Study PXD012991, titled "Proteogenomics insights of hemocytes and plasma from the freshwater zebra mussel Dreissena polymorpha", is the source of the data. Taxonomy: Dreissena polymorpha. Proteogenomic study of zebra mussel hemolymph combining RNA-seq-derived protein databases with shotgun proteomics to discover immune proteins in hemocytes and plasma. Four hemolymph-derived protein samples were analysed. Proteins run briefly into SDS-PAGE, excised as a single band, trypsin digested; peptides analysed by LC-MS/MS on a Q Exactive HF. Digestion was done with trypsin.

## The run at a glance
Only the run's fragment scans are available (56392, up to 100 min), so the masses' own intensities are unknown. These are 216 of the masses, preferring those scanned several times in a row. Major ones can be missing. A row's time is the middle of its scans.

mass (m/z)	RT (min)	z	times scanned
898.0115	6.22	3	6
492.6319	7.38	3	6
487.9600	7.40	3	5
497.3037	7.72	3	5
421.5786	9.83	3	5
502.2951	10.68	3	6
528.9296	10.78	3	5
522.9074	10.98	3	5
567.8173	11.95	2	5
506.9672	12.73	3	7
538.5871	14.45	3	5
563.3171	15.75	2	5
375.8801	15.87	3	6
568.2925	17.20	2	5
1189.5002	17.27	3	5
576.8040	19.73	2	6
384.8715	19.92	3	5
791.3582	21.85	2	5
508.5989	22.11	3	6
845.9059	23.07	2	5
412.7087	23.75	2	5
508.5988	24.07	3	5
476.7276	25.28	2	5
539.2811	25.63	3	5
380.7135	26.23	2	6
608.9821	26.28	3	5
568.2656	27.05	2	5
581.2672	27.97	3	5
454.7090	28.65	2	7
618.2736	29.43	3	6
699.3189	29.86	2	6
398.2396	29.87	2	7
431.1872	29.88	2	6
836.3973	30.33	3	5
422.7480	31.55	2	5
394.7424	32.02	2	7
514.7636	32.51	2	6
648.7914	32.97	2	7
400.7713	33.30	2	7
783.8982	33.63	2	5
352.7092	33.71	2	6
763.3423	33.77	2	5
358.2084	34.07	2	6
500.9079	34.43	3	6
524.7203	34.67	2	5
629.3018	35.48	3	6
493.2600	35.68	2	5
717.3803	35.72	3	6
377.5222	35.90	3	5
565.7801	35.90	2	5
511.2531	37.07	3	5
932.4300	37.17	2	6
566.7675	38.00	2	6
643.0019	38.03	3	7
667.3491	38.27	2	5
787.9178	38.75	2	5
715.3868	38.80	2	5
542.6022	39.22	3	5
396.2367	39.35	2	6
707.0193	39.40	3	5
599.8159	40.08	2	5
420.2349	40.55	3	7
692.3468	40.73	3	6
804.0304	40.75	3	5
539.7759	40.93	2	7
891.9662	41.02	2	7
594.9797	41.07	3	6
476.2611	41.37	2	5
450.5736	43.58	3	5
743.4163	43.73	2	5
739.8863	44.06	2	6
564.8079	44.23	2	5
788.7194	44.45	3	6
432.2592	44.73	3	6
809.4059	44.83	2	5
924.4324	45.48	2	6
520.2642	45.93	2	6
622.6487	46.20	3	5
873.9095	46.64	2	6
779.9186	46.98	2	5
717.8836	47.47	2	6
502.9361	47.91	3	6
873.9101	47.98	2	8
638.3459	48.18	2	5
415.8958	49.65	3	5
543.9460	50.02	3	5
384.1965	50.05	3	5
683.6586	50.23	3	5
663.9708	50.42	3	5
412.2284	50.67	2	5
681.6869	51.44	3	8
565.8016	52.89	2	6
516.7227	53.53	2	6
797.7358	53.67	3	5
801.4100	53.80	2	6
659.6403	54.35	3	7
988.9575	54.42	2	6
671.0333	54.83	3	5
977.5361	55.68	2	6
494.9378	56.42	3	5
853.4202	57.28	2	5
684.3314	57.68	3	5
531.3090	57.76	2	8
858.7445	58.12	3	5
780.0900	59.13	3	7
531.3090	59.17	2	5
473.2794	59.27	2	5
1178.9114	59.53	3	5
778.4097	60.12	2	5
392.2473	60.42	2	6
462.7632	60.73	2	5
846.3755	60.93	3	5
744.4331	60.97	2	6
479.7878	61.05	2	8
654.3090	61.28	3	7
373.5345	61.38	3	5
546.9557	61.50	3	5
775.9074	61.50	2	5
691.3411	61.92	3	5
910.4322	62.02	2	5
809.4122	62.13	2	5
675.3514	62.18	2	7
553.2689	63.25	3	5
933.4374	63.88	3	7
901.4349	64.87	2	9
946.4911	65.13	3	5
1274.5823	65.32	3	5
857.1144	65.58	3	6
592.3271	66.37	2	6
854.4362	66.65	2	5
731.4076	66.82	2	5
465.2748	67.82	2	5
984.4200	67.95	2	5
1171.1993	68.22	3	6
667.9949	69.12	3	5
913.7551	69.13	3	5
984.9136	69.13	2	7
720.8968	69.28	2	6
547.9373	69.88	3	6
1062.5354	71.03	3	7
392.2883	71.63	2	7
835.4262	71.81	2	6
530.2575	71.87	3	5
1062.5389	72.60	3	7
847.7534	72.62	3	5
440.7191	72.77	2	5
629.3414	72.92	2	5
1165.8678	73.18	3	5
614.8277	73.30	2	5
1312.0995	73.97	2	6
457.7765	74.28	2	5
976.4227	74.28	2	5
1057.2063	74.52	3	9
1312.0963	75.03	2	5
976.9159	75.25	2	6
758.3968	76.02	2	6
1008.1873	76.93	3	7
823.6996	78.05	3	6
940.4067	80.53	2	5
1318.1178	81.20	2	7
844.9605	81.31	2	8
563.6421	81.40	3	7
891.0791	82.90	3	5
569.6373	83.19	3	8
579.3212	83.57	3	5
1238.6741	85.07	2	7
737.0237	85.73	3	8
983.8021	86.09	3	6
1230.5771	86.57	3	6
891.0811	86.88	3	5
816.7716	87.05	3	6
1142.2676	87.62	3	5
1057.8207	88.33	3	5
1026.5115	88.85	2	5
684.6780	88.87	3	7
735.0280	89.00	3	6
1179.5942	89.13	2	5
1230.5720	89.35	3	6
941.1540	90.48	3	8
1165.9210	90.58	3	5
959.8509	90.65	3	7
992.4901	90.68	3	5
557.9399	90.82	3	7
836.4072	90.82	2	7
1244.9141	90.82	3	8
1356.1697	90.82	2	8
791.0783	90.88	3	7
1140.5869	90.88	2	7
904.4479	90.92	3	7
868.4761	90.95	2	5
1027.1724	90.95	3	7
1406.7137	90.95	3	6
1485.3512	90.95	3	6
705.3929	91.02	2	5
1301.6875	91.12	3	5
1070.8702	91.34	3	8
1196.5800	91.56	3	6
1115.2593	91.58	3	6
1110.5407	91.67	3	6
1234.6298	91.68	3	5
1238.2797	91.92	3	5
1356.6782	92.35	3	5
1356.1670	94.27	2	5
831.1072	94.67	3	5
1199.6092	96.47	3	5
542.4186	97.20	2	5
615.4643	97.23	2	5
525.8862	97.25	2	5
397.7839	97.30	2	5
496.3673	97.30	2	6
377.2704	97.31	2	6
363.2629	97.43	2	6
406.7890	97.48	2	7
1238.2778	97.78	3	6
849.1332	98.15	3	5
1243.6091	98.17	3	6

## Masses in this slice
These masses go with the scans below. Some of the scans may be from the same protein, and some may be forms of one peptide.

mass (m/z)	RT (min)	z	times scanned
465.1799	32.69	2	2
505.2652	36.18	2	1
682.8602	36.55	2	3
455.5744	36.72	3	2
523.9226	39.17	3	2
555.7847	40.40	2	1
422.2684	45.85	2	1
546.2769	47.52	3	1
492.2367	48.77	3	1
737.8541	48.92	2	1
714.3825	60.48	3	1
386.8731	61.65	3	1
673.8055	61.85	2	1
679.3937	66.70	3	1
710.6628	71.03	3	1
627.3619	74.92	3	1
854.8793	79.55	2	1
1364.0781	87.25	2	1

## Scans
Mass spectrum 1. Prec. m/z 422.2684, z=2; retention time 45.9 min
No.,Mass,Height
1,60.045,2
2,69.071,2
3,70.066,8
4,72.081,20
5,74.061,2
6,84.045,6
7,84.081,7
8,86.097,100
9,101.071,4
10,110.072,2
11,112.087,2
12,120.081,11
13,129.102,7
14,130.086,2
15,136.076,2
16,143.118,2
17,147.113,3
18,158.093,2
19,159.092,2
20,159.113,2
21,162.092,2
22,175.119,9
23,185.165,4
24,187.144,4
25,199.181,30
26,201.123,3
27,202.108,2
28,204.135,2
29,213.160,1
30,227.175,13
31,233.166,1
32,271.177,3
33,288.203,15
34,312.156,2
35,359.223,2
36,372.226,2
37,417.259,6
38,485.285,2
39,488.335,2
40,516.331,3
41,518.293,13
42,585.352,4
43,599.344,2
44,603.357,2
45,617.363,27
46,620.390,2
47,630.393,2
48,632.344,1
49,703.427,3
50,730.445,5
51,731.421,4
Fragment ions:
| m/z | ion |
|---|---|
| 175.119 | y1 +R |
| 288.203 | y2 +I |
| 518.293 | y4 +TE |
| 617.363 | y5 +V |
| 730.445 | y6 +L |
| 227.175 | b2 +IL |
| 158.093 | y1-NH3 |
| 271.177 | y2-NH3 |
| 199.181 | a2 |
| 185.165 | int(LV-CO) |
| 201.123 | int(VT) |
| 213.160 | int(LV) |
| 72.081 | immonium V |
| 74.061 | immonium T |
| 84.045 | immonium E-H2O |
| 86.097 | immonium L/I |
| 112.087 | immonium R-NH3 |
Plausible peptides:
1. ILVTEIR, probability 80%
2. anything else, probability 20%

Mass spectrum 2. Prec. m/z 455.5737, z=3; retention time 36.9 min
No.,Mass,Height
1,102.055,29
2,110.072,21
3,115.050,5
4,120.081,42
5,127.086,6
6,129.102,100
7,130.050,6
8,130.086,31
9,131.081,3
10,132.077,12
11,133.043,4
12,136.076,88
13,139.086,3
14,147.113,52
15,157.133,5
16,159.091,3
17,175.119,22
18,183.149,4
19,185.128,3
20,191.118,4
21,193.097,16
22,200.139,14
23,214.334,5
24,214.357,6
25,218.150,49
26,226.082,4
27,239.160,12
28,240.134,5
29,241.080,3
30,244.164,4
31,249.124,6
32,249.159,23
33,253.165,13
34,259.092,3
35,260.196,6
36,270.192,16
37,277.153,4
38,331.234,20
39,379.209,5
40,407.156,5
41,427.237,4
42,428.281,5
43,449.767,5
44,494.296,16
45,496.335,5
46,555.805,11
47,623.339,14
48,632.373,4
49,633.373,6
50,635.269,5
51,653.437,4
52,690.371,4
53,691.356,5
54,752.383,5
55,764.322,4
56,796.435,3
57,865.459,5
Fragment ions:
| m/z | ion |
|---|---|
| 147.113 | y1 +K |
| 218.150 | y2 +A |
| 331.234 | y3 +I |
| 494.296 | y4 +Y |
| 623.339 | y5 +E |
| 752.383 | y6 +E |
| 865.459 | y7 +L |
| 129.102 | y1-H2O |
| 130.086 | y1-NH3 |
| 200.139 | y2-H2O |
| 226.082 | b2-NH3 |
| 102.055 | immonium E |
| 136.076 | immonium Y |
Plausible peptides:
1. NQEKLEEYIAK, probability 99%
Source protein: Uncharacterized protein (DPMN_131966, A0A9D4FU60)

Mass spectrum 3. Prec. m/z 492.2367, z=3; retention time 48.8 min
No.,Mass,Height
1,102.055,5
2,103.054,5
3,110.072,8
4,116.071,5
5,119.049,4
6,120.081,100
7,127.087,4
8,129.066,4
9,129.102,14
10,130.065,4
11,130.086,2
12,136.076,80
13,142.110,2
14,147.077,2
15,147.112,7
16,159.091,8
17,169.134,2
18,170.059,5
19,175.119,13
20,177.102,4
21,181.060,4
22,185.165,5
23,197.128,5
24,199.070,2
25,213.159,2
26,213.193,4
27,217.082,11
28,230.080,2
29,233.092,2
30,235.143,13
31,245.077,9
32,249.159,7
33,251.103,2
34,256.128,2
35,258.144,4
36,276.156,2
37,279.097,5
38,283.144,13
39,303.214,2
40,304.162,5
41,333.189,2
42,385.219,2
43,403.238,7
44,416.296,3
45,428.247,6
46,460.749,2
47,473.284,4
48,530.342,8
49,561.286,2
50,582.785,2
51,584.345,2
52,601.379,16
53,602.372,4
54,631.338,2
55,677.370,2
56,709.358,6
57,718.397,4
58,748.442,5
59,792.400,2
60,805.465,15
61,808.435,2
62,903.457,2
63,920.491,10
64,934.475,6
Fragment ions:
| m/z | ion |
|---|---|
| 147.112 | y1 +K |
| 303.214 | y2 +R |
| 416.296 | y3 +L |
| 530.342 | y4 +N |
| 601.379 | y5 +A |
| 748.442 | y6 +F |
| 805.465 | y7 +G |
| 403.238 | y7++ |
| 920.491 | y8 +D |
| 460.749 | y8++ |
| 582.785 | y10++ +DE |
| 129.102 | y1-H2O |
| 130.086 | y1-NH3 |
| 584.345 | y5-NH3 |
| 903.457 | y8-NH3 |
| 283.144 | a2 |
| 217.082 | int(DE-CO) |
| 245.077 | int(DE) |
| 251.103 | int(YD-CO) |
| 279.097 | int(YD) |
| 102.055 | immonium E |
| 120.081 | immonium F |
| 136.076 | immonium Y |
Plausible peptides:
1. FYDEDGFANLRK, probability 99%
Source protein: Translocon-associated protein subunit delta (DPMN_004582, A0A9D4MRZ3)

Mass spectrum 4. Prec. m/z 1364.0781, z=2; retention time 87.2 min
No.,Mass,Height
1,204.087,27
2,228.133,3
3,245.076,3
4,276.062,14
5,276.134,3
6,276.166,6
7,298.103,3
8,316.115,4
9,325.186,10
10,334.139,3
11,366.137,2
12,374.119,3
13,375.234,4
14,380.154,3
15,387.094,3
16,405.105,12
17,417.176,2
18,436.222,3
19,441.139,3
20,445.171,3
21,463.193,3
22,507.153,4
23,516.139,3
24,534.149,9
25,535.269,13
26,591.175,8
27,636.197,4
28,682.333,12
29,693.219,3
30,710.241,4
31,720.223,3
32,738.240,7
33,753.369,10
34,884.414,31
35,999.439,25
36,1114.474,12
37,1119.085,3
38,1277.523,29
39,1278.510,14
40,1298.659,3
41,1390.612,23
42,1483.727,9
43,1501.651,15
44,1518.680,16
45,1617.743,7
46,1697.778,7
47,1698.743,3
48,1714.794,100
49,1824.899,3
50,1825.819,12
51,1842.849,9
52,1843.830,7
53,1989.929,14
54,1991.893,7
Fragment ions:
| m/z | ion |
|---|---|
| 276.166 | y2 +TR |
| 375.234 | y3 +V |
| 535.269 | y4 +C(cam) |
| 682.333 | y5 +F |
| 753.369 | y6 +A |
| 884.414 | y7 +M |
| 999.439 | y8 +D |
| 1114.474 | y9 +D |
| 1277.523 | y10 +Y |
| 1390.612 | y11 +L |
| 1518.680 | y12 +Q |
| 1617.743 | y13 +V |
| 1714.794 | y14 +P |
| 1842.849 | y15 +Q |
| 1989.929 | y16 +F |
| 276.062 | b2 +C(cam)D |
| 405.105 | b3 +E |
| 534.149 | b4 +E |
| 591.175 | b5 +G |
| 738.240 | b6 +F |
| 1501.651 | y12-NH3 |
| 1697.778 | y14-NH3 |
| 1825.819 | y15-NH3 |
| 387.094 | b3-H2O |
| 516.139 | b4-H2O |
| 720.223 | b6-H2O |
| 710.241 | a6 |
| 228.133 | int(VQ) |
| 245.076 | int(DE) |
| 276.134 | int(FQ) |
| 298.103 | int(EEG-H2O) |
| 316.115 | int(EEG) |
| 325.186 | int(QPV) |
| 334.139 | int(EGF) |
| 374.119 | int(DEE) |
Plausible peptides:
1. C(cam)DEEGFFQPVQLYDDMAFC(cam)VTR, probability 99%
Source protein: Thyroglobulin type-1 domain-containing protein (DPMN_080232, A0A9D4BTN7)

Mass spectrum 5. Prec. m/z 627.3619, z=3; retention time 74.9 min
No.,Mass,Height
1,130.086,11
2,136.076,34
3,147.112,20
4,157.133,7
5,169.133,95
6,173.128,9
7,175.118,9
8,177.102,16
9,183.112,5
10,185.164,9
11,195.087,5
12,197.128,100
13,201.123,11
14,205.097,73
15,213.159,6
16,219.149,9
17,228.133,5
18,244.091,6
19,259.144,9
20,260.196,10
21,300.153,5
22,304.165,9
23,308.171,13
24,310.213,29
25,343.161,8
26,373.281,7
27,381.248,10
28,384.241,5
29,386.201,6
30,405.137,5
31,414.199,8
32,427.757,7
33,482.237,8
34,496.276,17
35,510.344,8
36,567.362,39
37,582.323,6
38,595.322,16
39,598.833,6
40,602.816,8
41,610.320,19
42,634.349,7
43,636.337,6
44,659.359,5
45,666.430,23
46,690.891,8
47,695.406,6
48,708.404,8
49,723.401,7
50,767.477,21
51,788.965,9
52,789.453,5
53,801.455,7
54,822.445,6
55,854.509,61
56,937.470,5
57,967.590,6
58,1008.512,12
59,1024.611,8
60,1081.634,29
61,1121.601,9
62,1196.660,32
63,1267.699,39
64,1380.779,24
Fragment ions:
| m/z | ion |
|---|---|
| 147.112 | y1 +K |
| 260.196 | y2 +I |
| 373.281 | y3 +I |
| 510.344 | y4 +H |
| 567.362 | y5 +G |
| 666.430 | y6 +V |
| 767.477 | y7 +T |
| 384.241 | y7++ |
| 854.509 | y8 +S |
| 427.757 | y8++ |
| 967.590 | y9 +I |
| 1024.611 | y10 +G |
| 1081.634 | y11 +G |
| 1196.660 | y12 +D |
| 598.833 | y12++ |
| 1267.699 | y13 +A |
| 634.349 | y13++ |
| 1380.779 | y14 +I |
| 690.891 | y14++ |
| 205.097 | b2 +FG |
| 304.165 | b3 +V |
| 130.086 | y1-NH3 |
| 177.102 | a2 |
| 169.133 | int(VP-CO) |
| 173.128 | int(IS-CO) |
| 183.112 | int(IS-H2O) |
| 185.164 | int(VI-CO) |
| 195.087 | int(GH) |
| 197.128 | int(VP) |
| 201.123 | int(IS) |
| 213.159 | int(VI) |
| 228.133 | int(GGI) |
| 244.091 | int(ADG) |
| 300.153 | int(IAD) |
| 308.171 | int(GHI) |
| 310.213 | int(PVI) |
| 343.161 | int(DGGI) |
| 381.248 | int(PVIA) |
| 496.276 | int(PVIAD) |
Plausible peptides:
1. FGVPVIADGGISTVGHIIK, probability 99%
Source protein: IMP dehydrogenase/GMP reductase domain-containing protein (DPMN_121150, A0A9D4GLV9)

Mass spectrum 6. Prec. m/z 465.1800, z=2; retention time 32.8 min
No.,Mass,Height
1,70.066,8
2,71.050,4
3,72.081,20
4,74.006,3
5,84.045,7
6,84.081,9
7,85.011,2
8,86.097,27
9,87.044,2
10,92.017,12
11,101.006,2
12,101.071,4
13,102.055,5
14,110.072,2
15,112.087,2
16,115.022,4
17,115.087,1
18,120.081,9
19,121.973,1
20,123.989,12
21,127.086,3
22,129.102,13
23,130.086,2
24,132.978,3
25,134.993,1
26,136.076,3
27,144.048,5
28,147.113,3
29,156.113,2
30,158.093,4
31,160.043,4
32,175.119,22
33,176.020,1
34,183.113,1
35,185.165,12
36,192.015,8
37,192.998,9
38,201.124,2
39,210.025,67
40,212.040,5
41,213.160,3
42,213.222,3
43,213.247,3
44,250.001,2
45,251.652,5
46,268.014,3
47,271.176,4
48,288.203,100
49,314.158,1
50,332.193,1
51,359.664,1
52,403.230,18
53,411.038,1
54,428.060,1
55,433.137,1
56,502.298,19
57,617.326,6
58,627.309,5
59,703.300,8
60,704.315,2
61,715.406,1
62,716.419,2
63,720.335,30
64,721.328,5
Fragment ions: none made
Plausible peptides: not identified

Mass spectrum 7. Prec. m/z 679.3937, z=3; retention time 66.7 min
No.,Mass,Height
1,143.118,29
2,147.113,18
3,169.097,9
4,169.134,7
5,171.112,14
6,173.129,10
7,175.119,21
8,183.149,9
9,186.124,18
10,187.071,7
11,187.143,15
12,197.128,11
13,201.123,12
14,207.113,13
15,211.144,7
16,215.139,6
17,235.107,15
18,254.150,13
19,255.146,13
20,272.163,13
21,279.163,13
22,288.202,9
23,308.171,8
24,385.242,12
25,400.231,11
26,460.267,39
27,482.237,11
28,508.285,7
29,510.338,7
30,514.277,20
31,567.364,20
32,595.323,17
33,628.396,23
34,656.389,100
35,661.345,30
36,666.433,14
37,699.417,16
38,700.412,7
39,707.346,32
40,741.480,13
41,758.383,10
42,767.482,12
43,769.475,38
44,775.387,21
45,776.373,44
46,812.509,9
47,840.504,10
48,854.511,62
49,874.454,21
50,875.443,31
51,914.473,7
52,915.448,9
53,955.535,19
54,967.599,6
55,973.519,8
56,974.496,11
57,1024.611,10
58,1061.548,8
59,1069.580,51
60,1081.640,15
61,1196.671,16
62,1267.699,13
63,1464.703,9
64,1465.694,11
Against scan 5, the neutral mass is about 156.10 Da heavier. The peaks in common include scan 5's y6, y7, y8, y9, y10, y11, y12 and y13. Shifted by that mass: that scan's b3 to 460.267 (b4 here).
Fragment ions:
| m/z | ion |
|---|---|
| 147.113 | y1 +K |
| 187.143 | y3++ +II |
| 510.338 | y4 +H |
| 567.364 | y5 +G |
| 666.433 | y6 +V |
| 767.482 | y7 +T |
| 854.511 | y8 +S |
| 967.599 | y9 +I |
| 1024.611 | y10 +G |
| 1081.640 | y11 +G |
| 1196.671 | y12 +D |
| 1267.699 | y13 +A |
| 460.267 | b4 |
| 279.163 | b5++ +P |
| 656.389 | b6 +V |
| 769.475 | b7 +I |
| 385.242 | b7++ |
| 840.504 | b8 +A |
| 955.535 | b9 +D |
| 1069.580 | b11 +GG |
| 628.396 | a6 |
| 741.480 | a7 |
| 169.134 | int(VP-CO) |
| 173.129 | int(IS-CO) |
| 187.071 | int(AD) |
| 197.128 | int(VP) |
| 201.123 | int(IS) |
| 254.150 | int(GVP) |
| 308.171 | int(GHI) |
Plausible peptides:
1. RFGVPVIADGGISTVGHIIK, probability 99%
Source protein: IMP dehydrogenase/GMP reductase domain-containing protein (DPMN_121150, A0A9D4GLV9)
Probable co-eluting peptide: GLTIGKPC(cam)SFVVNFNGAPR, charge 3, m/z 678.69; its peaks: b2 171.112, y1 175.119, b3 272.163, y4 400.231, y5 514.277, y6 661.345, y7 775.387, y8 874.454, b9 914.473, y9 973.519, b10 1061.548, y13 1464.703

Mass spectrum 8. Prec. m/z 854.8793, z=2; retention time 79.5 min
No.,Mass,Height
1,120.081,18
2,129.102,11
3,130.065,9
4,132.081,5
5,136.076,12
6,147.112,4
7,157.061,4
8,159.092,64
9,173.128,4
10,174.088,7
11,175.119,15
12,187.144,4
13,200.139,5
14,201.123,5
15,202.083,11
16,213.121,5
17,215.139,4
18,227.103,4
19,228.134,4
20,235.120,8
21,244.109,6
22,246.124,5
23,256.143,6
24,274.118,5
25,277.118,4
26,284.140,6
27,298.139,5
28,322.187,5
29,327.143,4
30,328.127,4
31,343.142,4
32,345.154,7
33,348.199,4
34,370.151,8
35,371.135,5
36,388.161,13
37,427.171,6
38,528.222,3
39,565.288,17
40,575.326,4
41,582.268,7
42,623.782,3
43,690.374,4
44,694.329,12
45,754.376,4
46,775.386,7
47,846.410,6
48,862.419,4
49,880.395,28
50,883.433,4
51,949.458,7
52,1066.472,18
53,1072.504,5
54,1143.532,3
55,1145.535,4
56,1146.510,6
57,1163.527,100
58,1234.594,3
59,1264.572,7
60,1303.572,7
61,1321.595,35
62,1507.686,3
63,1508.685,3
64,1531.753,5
Fragment ions:
| m/z | ion |
|---|---|
| 175.119 | y1 +R |
| 322.187 | y2 +F |
| 565.288 | y4 +GW |
| 694.329 | y5 +E |
| 880.395 | y7 +GE |
| 1066.472 | y8 +W |
| 1163.527 | y9 +P |
| 582.268 | y9++ |
| 1264.572 | y10 +T |
| 1321.595 | y11 +G |
| 1507.686 | y12 +W |
| 202.083 | b2 +NS |
| 388.161 | b3 +W |
| 1146.510 | y9-NH3 |
| 623.782 | y10-H2O++ |
| 370.151 | b3-H2O |
| 371.135 | b3-NH3 |
| 427.171 | b4-H2O |
| 528.222 | b5-H2O |
| 174.088 | a2 |
| 244.109 | int(WG) |
| 246.124 | int(SW-CO) |
| 256.143 | int(PW-CO) |
| 274.118 | int(SW) |
| 284.140 | int(PW) |
| 327.143 | int(WGT-H2O) |
| 345.154 | int(WGT) |
| 120.081 | immonium F |
| 159.092 | immonium W |
| 1508.685 | y12 isotope |
Plausible peptides:
1. NSWGTPWGEEGWFR, probability 99%
Source protein: cathepsin X (DPMN_097718, A0A9D4LAR8)

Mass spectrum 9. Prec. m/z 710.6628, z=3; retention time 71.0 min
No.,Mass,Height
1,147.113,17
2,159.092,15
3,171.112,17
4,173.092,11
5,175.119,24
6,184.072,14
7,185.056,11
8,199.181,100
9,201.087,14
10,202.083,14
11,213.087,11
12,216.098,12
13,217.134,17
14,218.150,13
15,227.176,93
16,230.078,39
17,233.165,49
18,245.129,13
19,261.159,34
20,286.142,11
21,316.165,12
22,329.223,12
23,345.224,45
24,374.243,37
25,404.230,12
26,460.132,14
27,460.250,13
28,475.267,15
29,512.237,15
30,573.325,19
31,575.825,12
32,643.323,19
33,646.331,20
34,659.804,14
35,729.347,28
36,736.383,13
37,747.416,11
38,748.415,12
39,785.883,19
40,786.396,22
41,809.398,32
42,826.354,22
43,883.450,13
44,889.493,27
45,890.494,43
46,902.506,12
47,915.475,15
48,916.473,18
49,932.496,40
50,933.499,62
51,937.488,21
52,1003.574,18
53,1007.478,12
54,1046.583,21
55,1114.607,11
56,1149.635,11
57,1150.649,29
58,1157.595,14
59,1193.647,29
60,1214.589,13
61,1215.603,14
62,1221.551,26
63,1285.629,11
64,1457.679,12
Fragment ions:
| m/z | ion |
|---|---|
| 175.119 | y1 +R |
| 345.224 | y3 +IG |
| 460.250 | y4 +D |
| 646.331 | y5 +W |
| 809.398 | y6 +Y |
| 937.488 | y7 +K |
| 1214.589 | y10 +GGY |
| 1285.629 | y11 +A |
| 643.323 | y11++ |
| 1457.679 | y13 +GD |
| 729.347 | y13++ |
| 785.883 | y14++ +L |
| 230.078 | b2 +ND |
| 460.132 | b4 +DD |
| 826.354 | b15-H2O++ |
| 202.083 | a2 |
| 286.142 | int(LGD) |
| 159.092 | immonium W |
Plausible peptides:
1. NDDDVLGDAGGYKYWDIGR with an M+1 precursor, probability 90%

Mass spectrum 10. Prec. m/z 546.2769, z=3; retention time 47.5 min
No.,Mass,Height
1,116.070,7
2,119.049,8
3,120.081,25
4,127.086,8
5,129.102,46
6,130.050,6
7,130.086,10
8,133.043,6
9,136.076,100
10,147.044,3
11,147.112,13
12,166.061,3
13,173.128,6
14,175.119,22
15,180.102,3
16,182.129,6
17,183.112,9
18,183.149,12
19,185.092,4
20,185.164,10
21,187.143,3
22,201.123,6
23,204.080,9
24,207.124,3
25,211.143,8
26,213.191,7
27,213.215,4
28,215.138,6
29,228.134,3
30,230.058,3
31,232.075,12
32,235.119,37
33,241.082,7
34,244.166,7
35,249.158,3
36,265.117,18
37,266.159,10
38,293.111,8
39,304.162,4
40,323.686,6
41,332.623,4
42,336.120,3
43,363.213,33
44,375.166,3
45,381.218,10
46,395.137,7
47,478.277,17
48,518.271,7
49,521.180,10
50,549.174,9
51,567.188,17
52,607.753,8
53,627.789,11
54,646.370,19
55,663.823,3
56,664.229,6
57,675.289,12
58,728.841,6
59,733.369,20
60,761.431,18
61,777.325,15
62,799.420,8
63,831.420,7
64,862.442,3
Fragment ions:
| m/z | ion |
|---|---|
| 116.070 | y1 +P |
| 244.166 | y2 +K |
| 478.277 | y4 +PH |
| 761.431 | y7 +PSV |
| 232.075 | b2 +C(cam)A |
| 395.137 | b3 +Y |
| 567.188 | b5 +GD |
| 777.325 | b7 +PI |
| 363.213 | y3-H2O |
| 646.370 | y6-H2O |
| 323.686 | y6-H2O++ |
| 549.174 | b5-H2O |
| 133.043 | a1 |
| 204.080 | a2 |
| 336.120 | int(YGD) |
| 518.271 | int(PSVPH) |
| 136.076 | immonium Y |
Plausible peptides:
1. C(cam)AYGDPIVPSVPHKP, probability 99%
Source protein: cathepsin X (DPMN_097718, A0A9D4LAR8)

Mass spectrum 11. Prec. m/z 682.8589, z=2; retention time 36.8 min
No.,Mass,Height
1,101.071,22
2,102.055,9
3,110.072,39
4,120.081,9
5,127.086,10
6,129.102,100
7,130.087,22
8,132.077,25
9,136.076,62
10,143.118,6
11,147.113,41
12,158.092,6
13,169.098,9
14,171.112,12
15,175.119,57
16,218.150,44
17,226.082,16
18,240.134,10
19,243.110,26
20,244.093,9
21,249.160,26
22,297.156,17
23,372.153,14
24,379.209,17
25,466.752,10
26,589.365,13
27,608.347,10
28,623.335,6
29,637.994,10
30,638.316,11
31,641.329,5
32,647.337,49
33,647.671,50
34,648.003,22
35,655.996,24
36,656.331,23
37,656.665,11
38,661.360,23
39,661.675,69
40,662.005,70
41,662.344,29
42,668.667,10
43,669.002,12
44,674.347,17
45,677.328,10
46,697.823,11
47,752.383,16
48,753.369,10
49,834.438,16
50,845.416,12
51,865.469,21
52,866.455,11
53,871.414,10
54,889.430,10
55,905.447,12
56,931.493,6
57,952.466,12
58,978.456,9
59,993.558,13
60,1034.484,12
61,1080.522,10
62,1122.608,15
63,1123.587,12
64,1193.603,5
Same neutral mass as scan 2, at another charge and at about the same time. The peaks in common include scan 2's y1, y2, y5, y6 and y7.
Fragment ions:
| m/z | ion |
|---|---|
| 147.113 | y1 +K |
| 218.150 | y2 +A |
| 623.335 | y5 +EYI |
| 752.383 | y6 +E |
| 865.469 | y7 +L |
| 993.558 | y8 +K |
| 1122.608 | y9 +E |
| 243.110 | b2 +NQ |
| 372.153 | b3 +E |
| 871.414 | b7 |
| 1034.484 | b8 +Y |
| 129.102 | y1-H2O |
| 130.087 | y1-NH3 |
| 226.082 | b2-NH3 |
| 674.347 | parent-NH3++ |
| 101.071 | immonium Q |
| 102.055 | immonium E |
| 136.076 | immonium Y |
Plausible peptides:
1. NQEKLEEYIAK, probability 99%
Source protein: Uncharacterized protein (DPMN_131966, A0A9D4FU60)

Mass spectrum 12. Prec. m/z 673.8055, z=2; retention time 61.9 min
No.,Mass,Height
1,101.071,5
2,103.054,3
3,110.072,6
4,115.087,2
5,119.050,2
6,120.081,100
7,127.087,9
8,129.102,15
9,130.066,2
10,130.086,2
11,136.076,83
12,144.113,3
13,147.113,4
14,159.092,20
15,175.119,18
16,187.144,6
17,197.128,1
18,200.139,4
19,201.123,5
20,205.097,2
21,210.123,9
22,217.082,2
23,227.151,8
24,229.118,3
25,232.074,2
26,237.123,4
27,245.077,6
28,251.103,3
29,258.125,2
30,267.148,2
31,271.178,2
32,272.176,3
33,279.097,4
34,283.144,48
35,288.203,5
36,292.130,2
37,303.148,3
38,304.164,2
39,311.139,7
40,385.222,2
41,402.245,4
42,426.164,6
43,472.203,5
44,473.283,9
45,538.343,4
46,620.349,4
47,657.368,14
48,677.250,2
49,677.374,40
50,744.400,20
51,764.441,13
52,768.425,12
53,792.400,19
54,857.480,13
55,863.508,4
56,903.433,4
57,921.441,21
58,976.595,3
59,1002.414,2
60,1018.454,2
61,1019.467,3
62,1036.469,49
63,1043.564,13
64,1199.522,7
Compared with scan 3, the neutral mass is about 128.09 Da lighter. Moved by the same mass: that scan's y2 to 175.119 (y1 here), y3 to 288.203 (y2 here), y4 to 402.245 (y3 here), y5 to 473.283 (y4 here), y6 to 620.349 (y5 here).
Fragment ions:
| m/z | ion |
|---|---|
| 175.119 | y1 +R |
| 288.203 | y2 +L |
| 402.245 | y3 +N |
| 473.283 | y4 +A |
| 620.349 | y5 +F |
| 677.374 | y6 +G |
| 792.400 | y7 +D |
| 921.441 | y8 +E |
| 1036.469 | y9 +D |
| 1199.522 | y10 +Y |
| 311.139 | b2 +FY |
| 426.164 | b3 +D |
| 271.178 | y2-NH3 |
| 385.222 | y3-NH3 |
| 903.433 | y8-H2O |
| 1018.454 | y9-H2O |
| 283.144 | a2 |
| 205.097 | int(GF) |
| 217.082 | int(DE-CO) |
| 245.077 | int(DE) |
| 251.103 | int(YD-CO) |
| 279.097 | int(YD) |
| 120.081 | immonium F |
| 136.076 | immonium Y |
Plausible peptides:
1. FYDEDGFANLR, probability 99%
Source protein: Translocon-associated protein subunit delta (DPMN_004582, A0A9D4MRZ3)

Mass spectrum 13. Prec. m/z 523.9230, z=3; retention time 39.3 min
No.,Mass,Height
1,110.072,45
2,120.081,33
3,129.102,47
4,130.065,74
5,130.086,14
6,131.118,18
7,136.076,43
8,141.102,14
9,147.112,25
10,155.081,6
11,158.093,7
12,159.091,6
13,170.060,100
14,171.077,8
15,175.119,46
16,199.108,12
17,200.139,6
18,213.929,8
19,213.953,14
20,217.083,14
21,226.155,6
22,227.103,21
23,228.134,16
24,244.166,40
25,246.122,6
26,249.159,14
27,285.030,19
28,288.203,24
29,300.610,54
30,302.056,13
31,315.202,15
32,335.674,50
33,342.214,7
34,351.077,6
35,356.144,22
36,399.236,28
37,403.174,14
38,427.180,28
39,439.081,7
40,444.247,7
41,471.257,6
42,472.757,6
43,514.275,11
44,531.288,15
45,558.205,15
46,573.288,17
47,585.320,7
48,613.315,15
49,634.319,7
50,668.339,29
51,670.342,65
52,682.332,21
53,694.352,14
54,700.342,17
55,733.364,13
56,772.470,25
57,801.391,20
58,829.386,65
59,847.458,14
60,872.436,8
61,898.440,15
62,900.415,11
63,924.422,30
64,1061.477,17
Fragment ions:
| m/z | ion |
|---|---|
| 147.112 | y1 +K |
| 244.166 | y2 +P |
| 315.202 | y3 +A |
| 444.247 | y4 +E |
| 573.288 | y5 +E |
| 670.342 | y6 +P |
| 335.674 | y6++ |
| 403.174 | b3 +DMR |
| 613.315 | b5 +PL |
| 700.342 | b6 +S |
| 829.386 | b7 +E |
| 900.415 | b8 +A |
| 129.102 | y1-H2O |
| 130.086 | y1-NH3 |
| 226.155 | y2-H2O |
| 682.332 | b6-H2O |
| 585.320 | a5 |
| 801.391 | a7 |
| 356.144 | int(PEE) |
| 427.180 | int(EAPE) |
Plausible peptides:
1. DMRPLSEAPEEAPK, probability 99%
Source protein: Uncharacterized protein (DPMN_111328, A0A9D4KE85)

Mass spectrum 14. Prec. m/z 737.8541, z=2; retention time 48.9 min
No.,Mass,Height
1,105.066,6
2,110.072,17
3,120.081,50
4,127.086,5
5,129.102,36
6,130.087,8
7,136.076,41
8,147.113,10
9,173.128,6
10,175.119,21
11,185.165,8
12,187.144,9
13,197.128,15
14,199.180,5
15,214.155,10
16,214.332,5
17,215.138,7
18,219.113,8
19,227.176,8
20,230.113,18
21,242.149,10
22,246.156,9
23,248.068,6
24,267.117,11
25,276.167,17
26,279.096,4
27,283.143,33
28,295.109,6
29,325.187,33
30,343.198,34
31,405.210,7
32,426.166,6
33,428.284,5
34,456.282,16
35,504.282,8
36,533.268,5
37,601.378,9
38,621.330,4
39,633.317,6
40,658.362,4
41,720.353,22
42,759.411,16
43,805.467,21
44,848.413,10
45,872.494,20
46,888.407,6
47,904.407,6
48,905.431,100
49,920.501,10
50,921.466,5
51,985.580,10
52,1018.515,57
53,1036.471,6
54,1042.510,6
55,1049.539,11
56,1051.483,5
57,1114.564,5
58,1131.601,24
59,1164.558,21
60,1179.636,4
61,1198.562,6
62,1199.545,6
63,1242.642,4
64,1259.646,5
The same neutral mass as scan 3, in a different charge state and at about the same time. Recurring here: scan 3's y1, y5, y7 and y8.
Fragment ions:
| m/z | ion |
|---|---|
| 147.113 | y1 +K |
| 601.378 | y5 |
| 805.467 | y7 +GF |
| 920.501 | y8 +D |
| 1049.539 | y9 +E |
| 1164.558 | y10 +D |
| 426.166 | b3 +FYD |
| 129.102 | y1-H2O |
| 130.087 | y1-NH3 |
| 283.143 | a2 |
| 120.081 | immonium F |
| 136.076 | immonium Y |
Plausible peptides:
1. FYDEDGFANLRK, probability 99%
Source protein: Translocon-associated protein subunit delta (DPMN_004582, A0A9D4MRZ3)

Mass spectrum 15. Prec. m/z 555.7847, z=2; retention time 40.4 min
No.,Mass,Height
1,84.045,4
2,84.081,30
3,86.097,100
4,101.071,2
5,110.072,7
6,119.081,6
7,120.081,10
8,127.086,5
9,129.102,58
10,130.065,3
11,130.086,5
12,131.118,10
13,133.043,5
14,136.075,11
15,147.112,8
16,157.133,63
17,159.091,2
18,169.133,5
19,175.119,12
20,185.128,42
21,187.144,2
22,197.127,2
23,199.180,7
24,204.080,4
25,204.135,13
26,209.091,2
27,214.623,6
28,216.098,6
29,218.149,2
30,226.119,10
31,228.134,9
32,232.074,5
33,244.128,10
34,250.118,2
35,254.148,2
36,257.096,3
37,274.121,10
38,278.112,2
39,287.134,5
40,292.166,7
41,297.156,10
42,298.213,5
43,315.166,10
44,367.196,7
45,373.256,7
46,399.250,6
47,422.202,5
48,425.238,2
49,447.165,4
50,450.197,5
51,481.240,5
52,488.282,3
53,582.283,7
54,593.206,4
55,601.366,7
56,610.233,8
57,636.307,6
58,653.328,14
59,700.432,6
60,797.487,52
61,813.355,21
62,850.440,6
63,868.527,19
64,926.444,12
Fragment ions:
| m/z | ion |
|---|---|
| 204.135 | y2 +KG |
| 367.196 | y3 +Y |
| 481.240 | y4 +N |
| 582.283 | y5 +T |
| 653.328 | y6 +A |
| 813.355 | y7 +C(cam) |
| 926.444 | y8 +L |
| 185.128 | b2 +AL |
| 298.213 | b3 +L |
| 636.307 | y6-NH3 |
| 157.133 | a2 |
| 204.080 | int(C(cam)A-CO) |
| 216.098 | int(TN) |
| 232.074 | int(C(cam)A) |
| 250.118 | int(NY-CO) |
| 274.121 | int(LC(cam)) |
| 278.112 | int(NY) |
| 287.134 | int(ATN) |
| 292.166 | int(YK) |
| 447.165 | int(C(cam)ATN) |
| 450.197 | int(ATNY) |
| 84.081 | immonium K-NH3 |
| 86.097 | immonium L/I |
| 133.043 | immonium C(cam) |
| 136.075 | immonium Y |
Plausible peptides:
1. ALLC(cam)ATNYKG, probability 99%
Source protein: Cytochrome b (CYTB, A0A1P8NLW1)

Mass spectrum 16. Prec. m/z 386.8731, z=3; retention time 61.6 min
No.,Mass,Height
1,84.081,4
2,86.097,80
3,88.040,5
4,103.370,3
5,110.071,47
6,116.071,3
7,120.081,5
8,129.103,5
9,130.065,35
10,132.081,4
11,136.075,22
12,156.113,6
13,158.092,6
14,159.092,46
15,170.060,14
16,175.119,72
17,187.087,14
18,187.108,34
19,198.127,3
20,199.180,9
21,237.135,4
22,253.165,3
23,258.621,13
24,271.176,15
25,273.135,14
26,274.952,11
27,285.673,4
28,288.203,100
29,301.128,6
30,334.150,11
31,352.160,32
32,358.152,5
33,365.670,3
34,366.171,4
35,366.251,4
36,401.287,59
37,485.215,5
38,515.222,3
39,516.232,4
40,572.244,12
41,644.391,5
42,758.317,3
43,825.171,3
Fragment ions:
| m/z | ion |
|---|---|
| 175.119 | y1 +R |
| 288.203 | y2 +I |
| 401.287 | y3 +L |
| 644.391 | y5 +GW |
| 352.160 | b3 +DVH |
| 515.222 | b4 +Y |
| 572.244 | b5 +G |
| 758.317 | b6 +W |
| 158.092 | y1-NH3 |
| 271.176 | y2-NH3 |
| 285.673 | y4-NH3++ |
| 334.150 | b3-H2O |
| 88.040 | a1 |
| 187.108 | a2 |
| 237.135 | int(VH) |
| 273.135 | int(HY-CO) |
| 301.128 | int(HY) |
| 358.152 | int(HYG) |
| 86.097 | immonium L/I |
| 110.071 | immonium H |
| 136.075 | immonium Y |
| 159.092 | immonium W |
Plausible peptides:
1. DVHYGWLIR, probability 99%
Source protein: Cytochrome b (CYTB, A0A1P8NLW1)

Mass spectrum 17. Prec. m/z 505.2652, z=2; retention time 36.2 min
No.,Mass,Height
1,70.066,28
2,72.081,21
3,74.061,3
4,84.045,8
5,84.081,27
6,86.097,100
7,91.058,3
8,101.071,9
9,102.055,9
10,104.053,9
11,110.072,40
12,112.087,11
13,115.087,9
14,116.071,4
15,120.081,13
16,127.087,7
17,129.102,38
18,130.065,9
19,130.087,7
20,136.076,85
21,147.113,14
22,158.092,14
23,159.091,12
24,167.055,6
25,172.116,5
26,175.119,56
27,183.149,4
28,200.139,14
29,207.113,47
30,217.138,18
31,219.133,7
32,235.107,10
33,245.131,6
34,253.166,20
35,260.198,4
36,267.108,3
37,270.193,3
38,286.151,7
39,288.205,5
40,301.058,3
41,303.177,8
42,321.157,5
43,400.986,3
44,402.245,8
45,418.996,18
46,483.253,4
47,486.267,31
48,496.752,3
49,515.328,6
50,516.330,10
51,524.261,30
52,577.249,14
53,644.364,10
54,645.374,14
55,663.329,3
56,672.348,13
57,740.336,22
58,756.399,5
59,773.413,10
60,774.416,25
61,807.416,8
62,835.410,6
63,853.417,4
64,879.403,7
Fragment ions:
| m/z | ion |
|---|---|
| 175.119 | y1 +R |
| 524.261 | y3 +WY |
| 740.336 | y5 +TD |
| 270.193 | b2 +IR |
| 486.267 | b4 +TD |
| 672.348 | b5 +W |
| 835.410 | b6 +Y |
| 158.092 | y1-NH3 |
| 321.157 | y2-NH3 |
| 879.403 | y6-NH3 |
| 253.166 | b2-NH3 |
| 807.416 | a6 |
| 496.752 | parent-NH3++ |
| 74.061 | immonium T |
| 86.097 | immonium L/I |
| 112.087 | immonium R-NH3 |
| 136.076 | immonium Y |
| 159.091 | immonium W |
Plausible peptides:
1. IRTDWYR, probability 95%
Source protein: Cytochrome b (CYTB, A0A1P8NLW1)

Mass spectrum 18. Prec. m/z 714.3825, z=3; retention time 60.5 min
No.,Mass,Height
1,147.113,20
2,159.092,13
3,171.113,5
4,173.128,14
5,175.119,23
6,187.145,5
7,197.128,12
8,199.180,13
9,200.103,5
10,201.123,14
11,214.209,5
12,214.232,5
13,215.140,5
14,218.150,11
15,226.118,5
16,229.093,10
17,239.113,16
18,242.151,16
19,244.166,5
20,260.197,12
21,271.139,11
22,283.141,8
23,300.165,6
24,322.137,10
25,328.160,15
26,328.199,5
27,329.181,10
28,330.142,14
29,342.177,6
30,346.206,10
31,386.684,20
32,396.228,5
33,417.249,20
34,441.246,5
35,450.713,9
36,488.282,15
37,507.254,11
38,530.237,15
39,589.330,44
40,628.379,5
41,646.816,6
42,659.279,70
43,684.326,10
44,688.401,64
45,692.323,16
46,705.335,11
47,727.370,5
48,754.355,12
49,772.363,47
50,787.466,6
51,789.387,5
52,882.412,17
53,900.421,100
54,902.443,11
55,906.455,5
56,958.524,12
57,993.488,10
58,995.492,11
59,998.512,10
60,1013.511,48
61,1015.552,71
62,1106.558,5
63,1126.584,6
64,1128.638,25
Fragment ions:
| m/z | ion |
|---|---|
| 147.113 | y1 +K |
| 218.150 | y2 +A |
| 346.206 | y3 +Q |
| 417.249 | y4 +A |
| 488.282 | y5 +A |
| 589.330 | y6 +T |
| 688.401 | y7 +V |
| 787.466 | y8 +V |
| 958.524 | y10 +GN |
| 1015.552 | y11 +G |
| 1128.638 | y12 +I |
| 239.113 | b2 +HT |
| 530.237 | b4 +YQ |
| 659.279 | b5 +E |
| 330.142 | b5++ |
| 772.363 | b6 +I |
| 386.684 | b6++ |
| 900.421 | b7 +Q |
| 450.713 | b7++ |
| 1013.511 | b8 +I |
| 507.254 | b8++ |
| 1126.584 | b9 +I |
| 727.370 | b13++ |
| 201.123 | y2-NH3 |
| 328.199 | y3-H2O |
| 329.181 | y3-NH3 |
| 998.512 | y11-NH3 |
| 754.355 | b6-H2O |
| 882.412 | b7-H2O |
| 995.492 | b8-H2O |
| 171.113 | int(IG) |
| 200.103 | int(AQ) |
| 229.093 | int(GGN) |
| 242.151 | int(IQ) |
| 271.139 | int(GNV) |
| 328.160 | int(GGNV) |
| 342.177 | int(IGGN) |
Plausible peptides:
1. HTYQEIQIIGGNVVTAAQAK, probability 99%
Source protein: IMP dehydrogenase/GMP reductase domain-containing protein (DPMN_121150, A0A9D4GLV9)

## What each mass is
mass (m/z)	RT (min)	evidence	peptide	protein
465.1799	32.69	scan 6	unknown	-
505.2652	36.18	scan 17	IRTDWYR	CYTB
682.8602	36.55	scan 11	NQEKLEEYIAK	Uncharacterized protein (A0A9D4FU60)
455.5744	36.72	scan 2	NQEKLEEYIAK	Uncharacterized protein (A0A9D4FU60)
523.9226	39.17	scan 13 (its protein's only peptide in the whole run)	DMRPLSEAPEEAPK	Uncharacterized protein (A0A9D4KE85) (rests on one peptide)
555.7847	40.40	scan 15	ALLC(cam)ATNYKG	CYTB
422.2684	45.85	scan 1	ILVTEIR (uncertain)	-
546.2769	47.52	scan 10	C(cam)AYGDPIVPSVPHKP	cathepsin X (A0A9D4LAR8)
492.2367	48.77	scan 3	FYDEDGFANLRK	Translocon-associated protein subunit delta (A0A9D4MRZ3)
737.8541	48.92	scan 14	FYDEDGFANLRK	Translocon-associated protein subunit delta (A0A9D4MRZ3)
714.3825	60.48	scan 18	HTYQEIQIIGGNVVTAAQAK	IMP dehydrogenase/GMP reductase domain-containing protein (A0A9D4GLV9)
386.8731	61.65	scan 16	DVHYGWLIR	CYTB
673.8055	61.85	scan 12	FYDEDGFANLR	Translocon-associated protein subunit delta (A0A9D4MRZ3)
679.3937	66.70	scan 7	RFGVPVIADGGISTVGHIIK	IMP dehydrogenase/GMP reductase domain-containing protein (A0A9D4GLV9)
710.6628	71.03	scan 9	NDDDVLGDAGGYKYWDIGR with an M+1 precursor	-
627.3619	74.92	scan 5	FGVPVIADGGISTVGHIIK	IMP dehydrogenase/GMP reductase domain-containing protein (A0A9D4GLV9)
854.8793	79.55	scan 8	NSWGTPWGEEGWFR	cathepsin X (A0A9D4LAR8)
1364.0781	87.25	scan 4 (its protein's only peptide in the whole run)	C(cam)DEEGFFQPVQLYDDMAFC(cam)VTR	Thyroglobulin type-1 domain-containing protein (A0A9D4BTN7) (rests on one peptide)

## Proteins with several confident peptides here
- Scans 3, 12 and 14: 2 peptides of Translocon-associated protein subunit delta (DPMN_004582, A0A9D4MRZ3). These scans cover residues 107-118 of its 175 residues.
- Scans 5, 7 and 18: 3 peptides of IMP dehydrogenase/GMP reductase domain-containing protein (DPMN_121150, A0A9D4GLV9). These scans cover residues 85-104 and 149-168 of its 307 residues.
- Scans 8 and 10: 2 peptides of cathepsin X (DPMN_097718, A0A9D4LAR8). These scans cover residues 268-281 and 303-317 of its 317 residues.
- Scans 15, 16 and 17: 3 peptides of Cytochrome b (CYTB, A0A1P8NLW1). These scans cover residues 3-9, 69-77 and 374-383 of its 383 residues.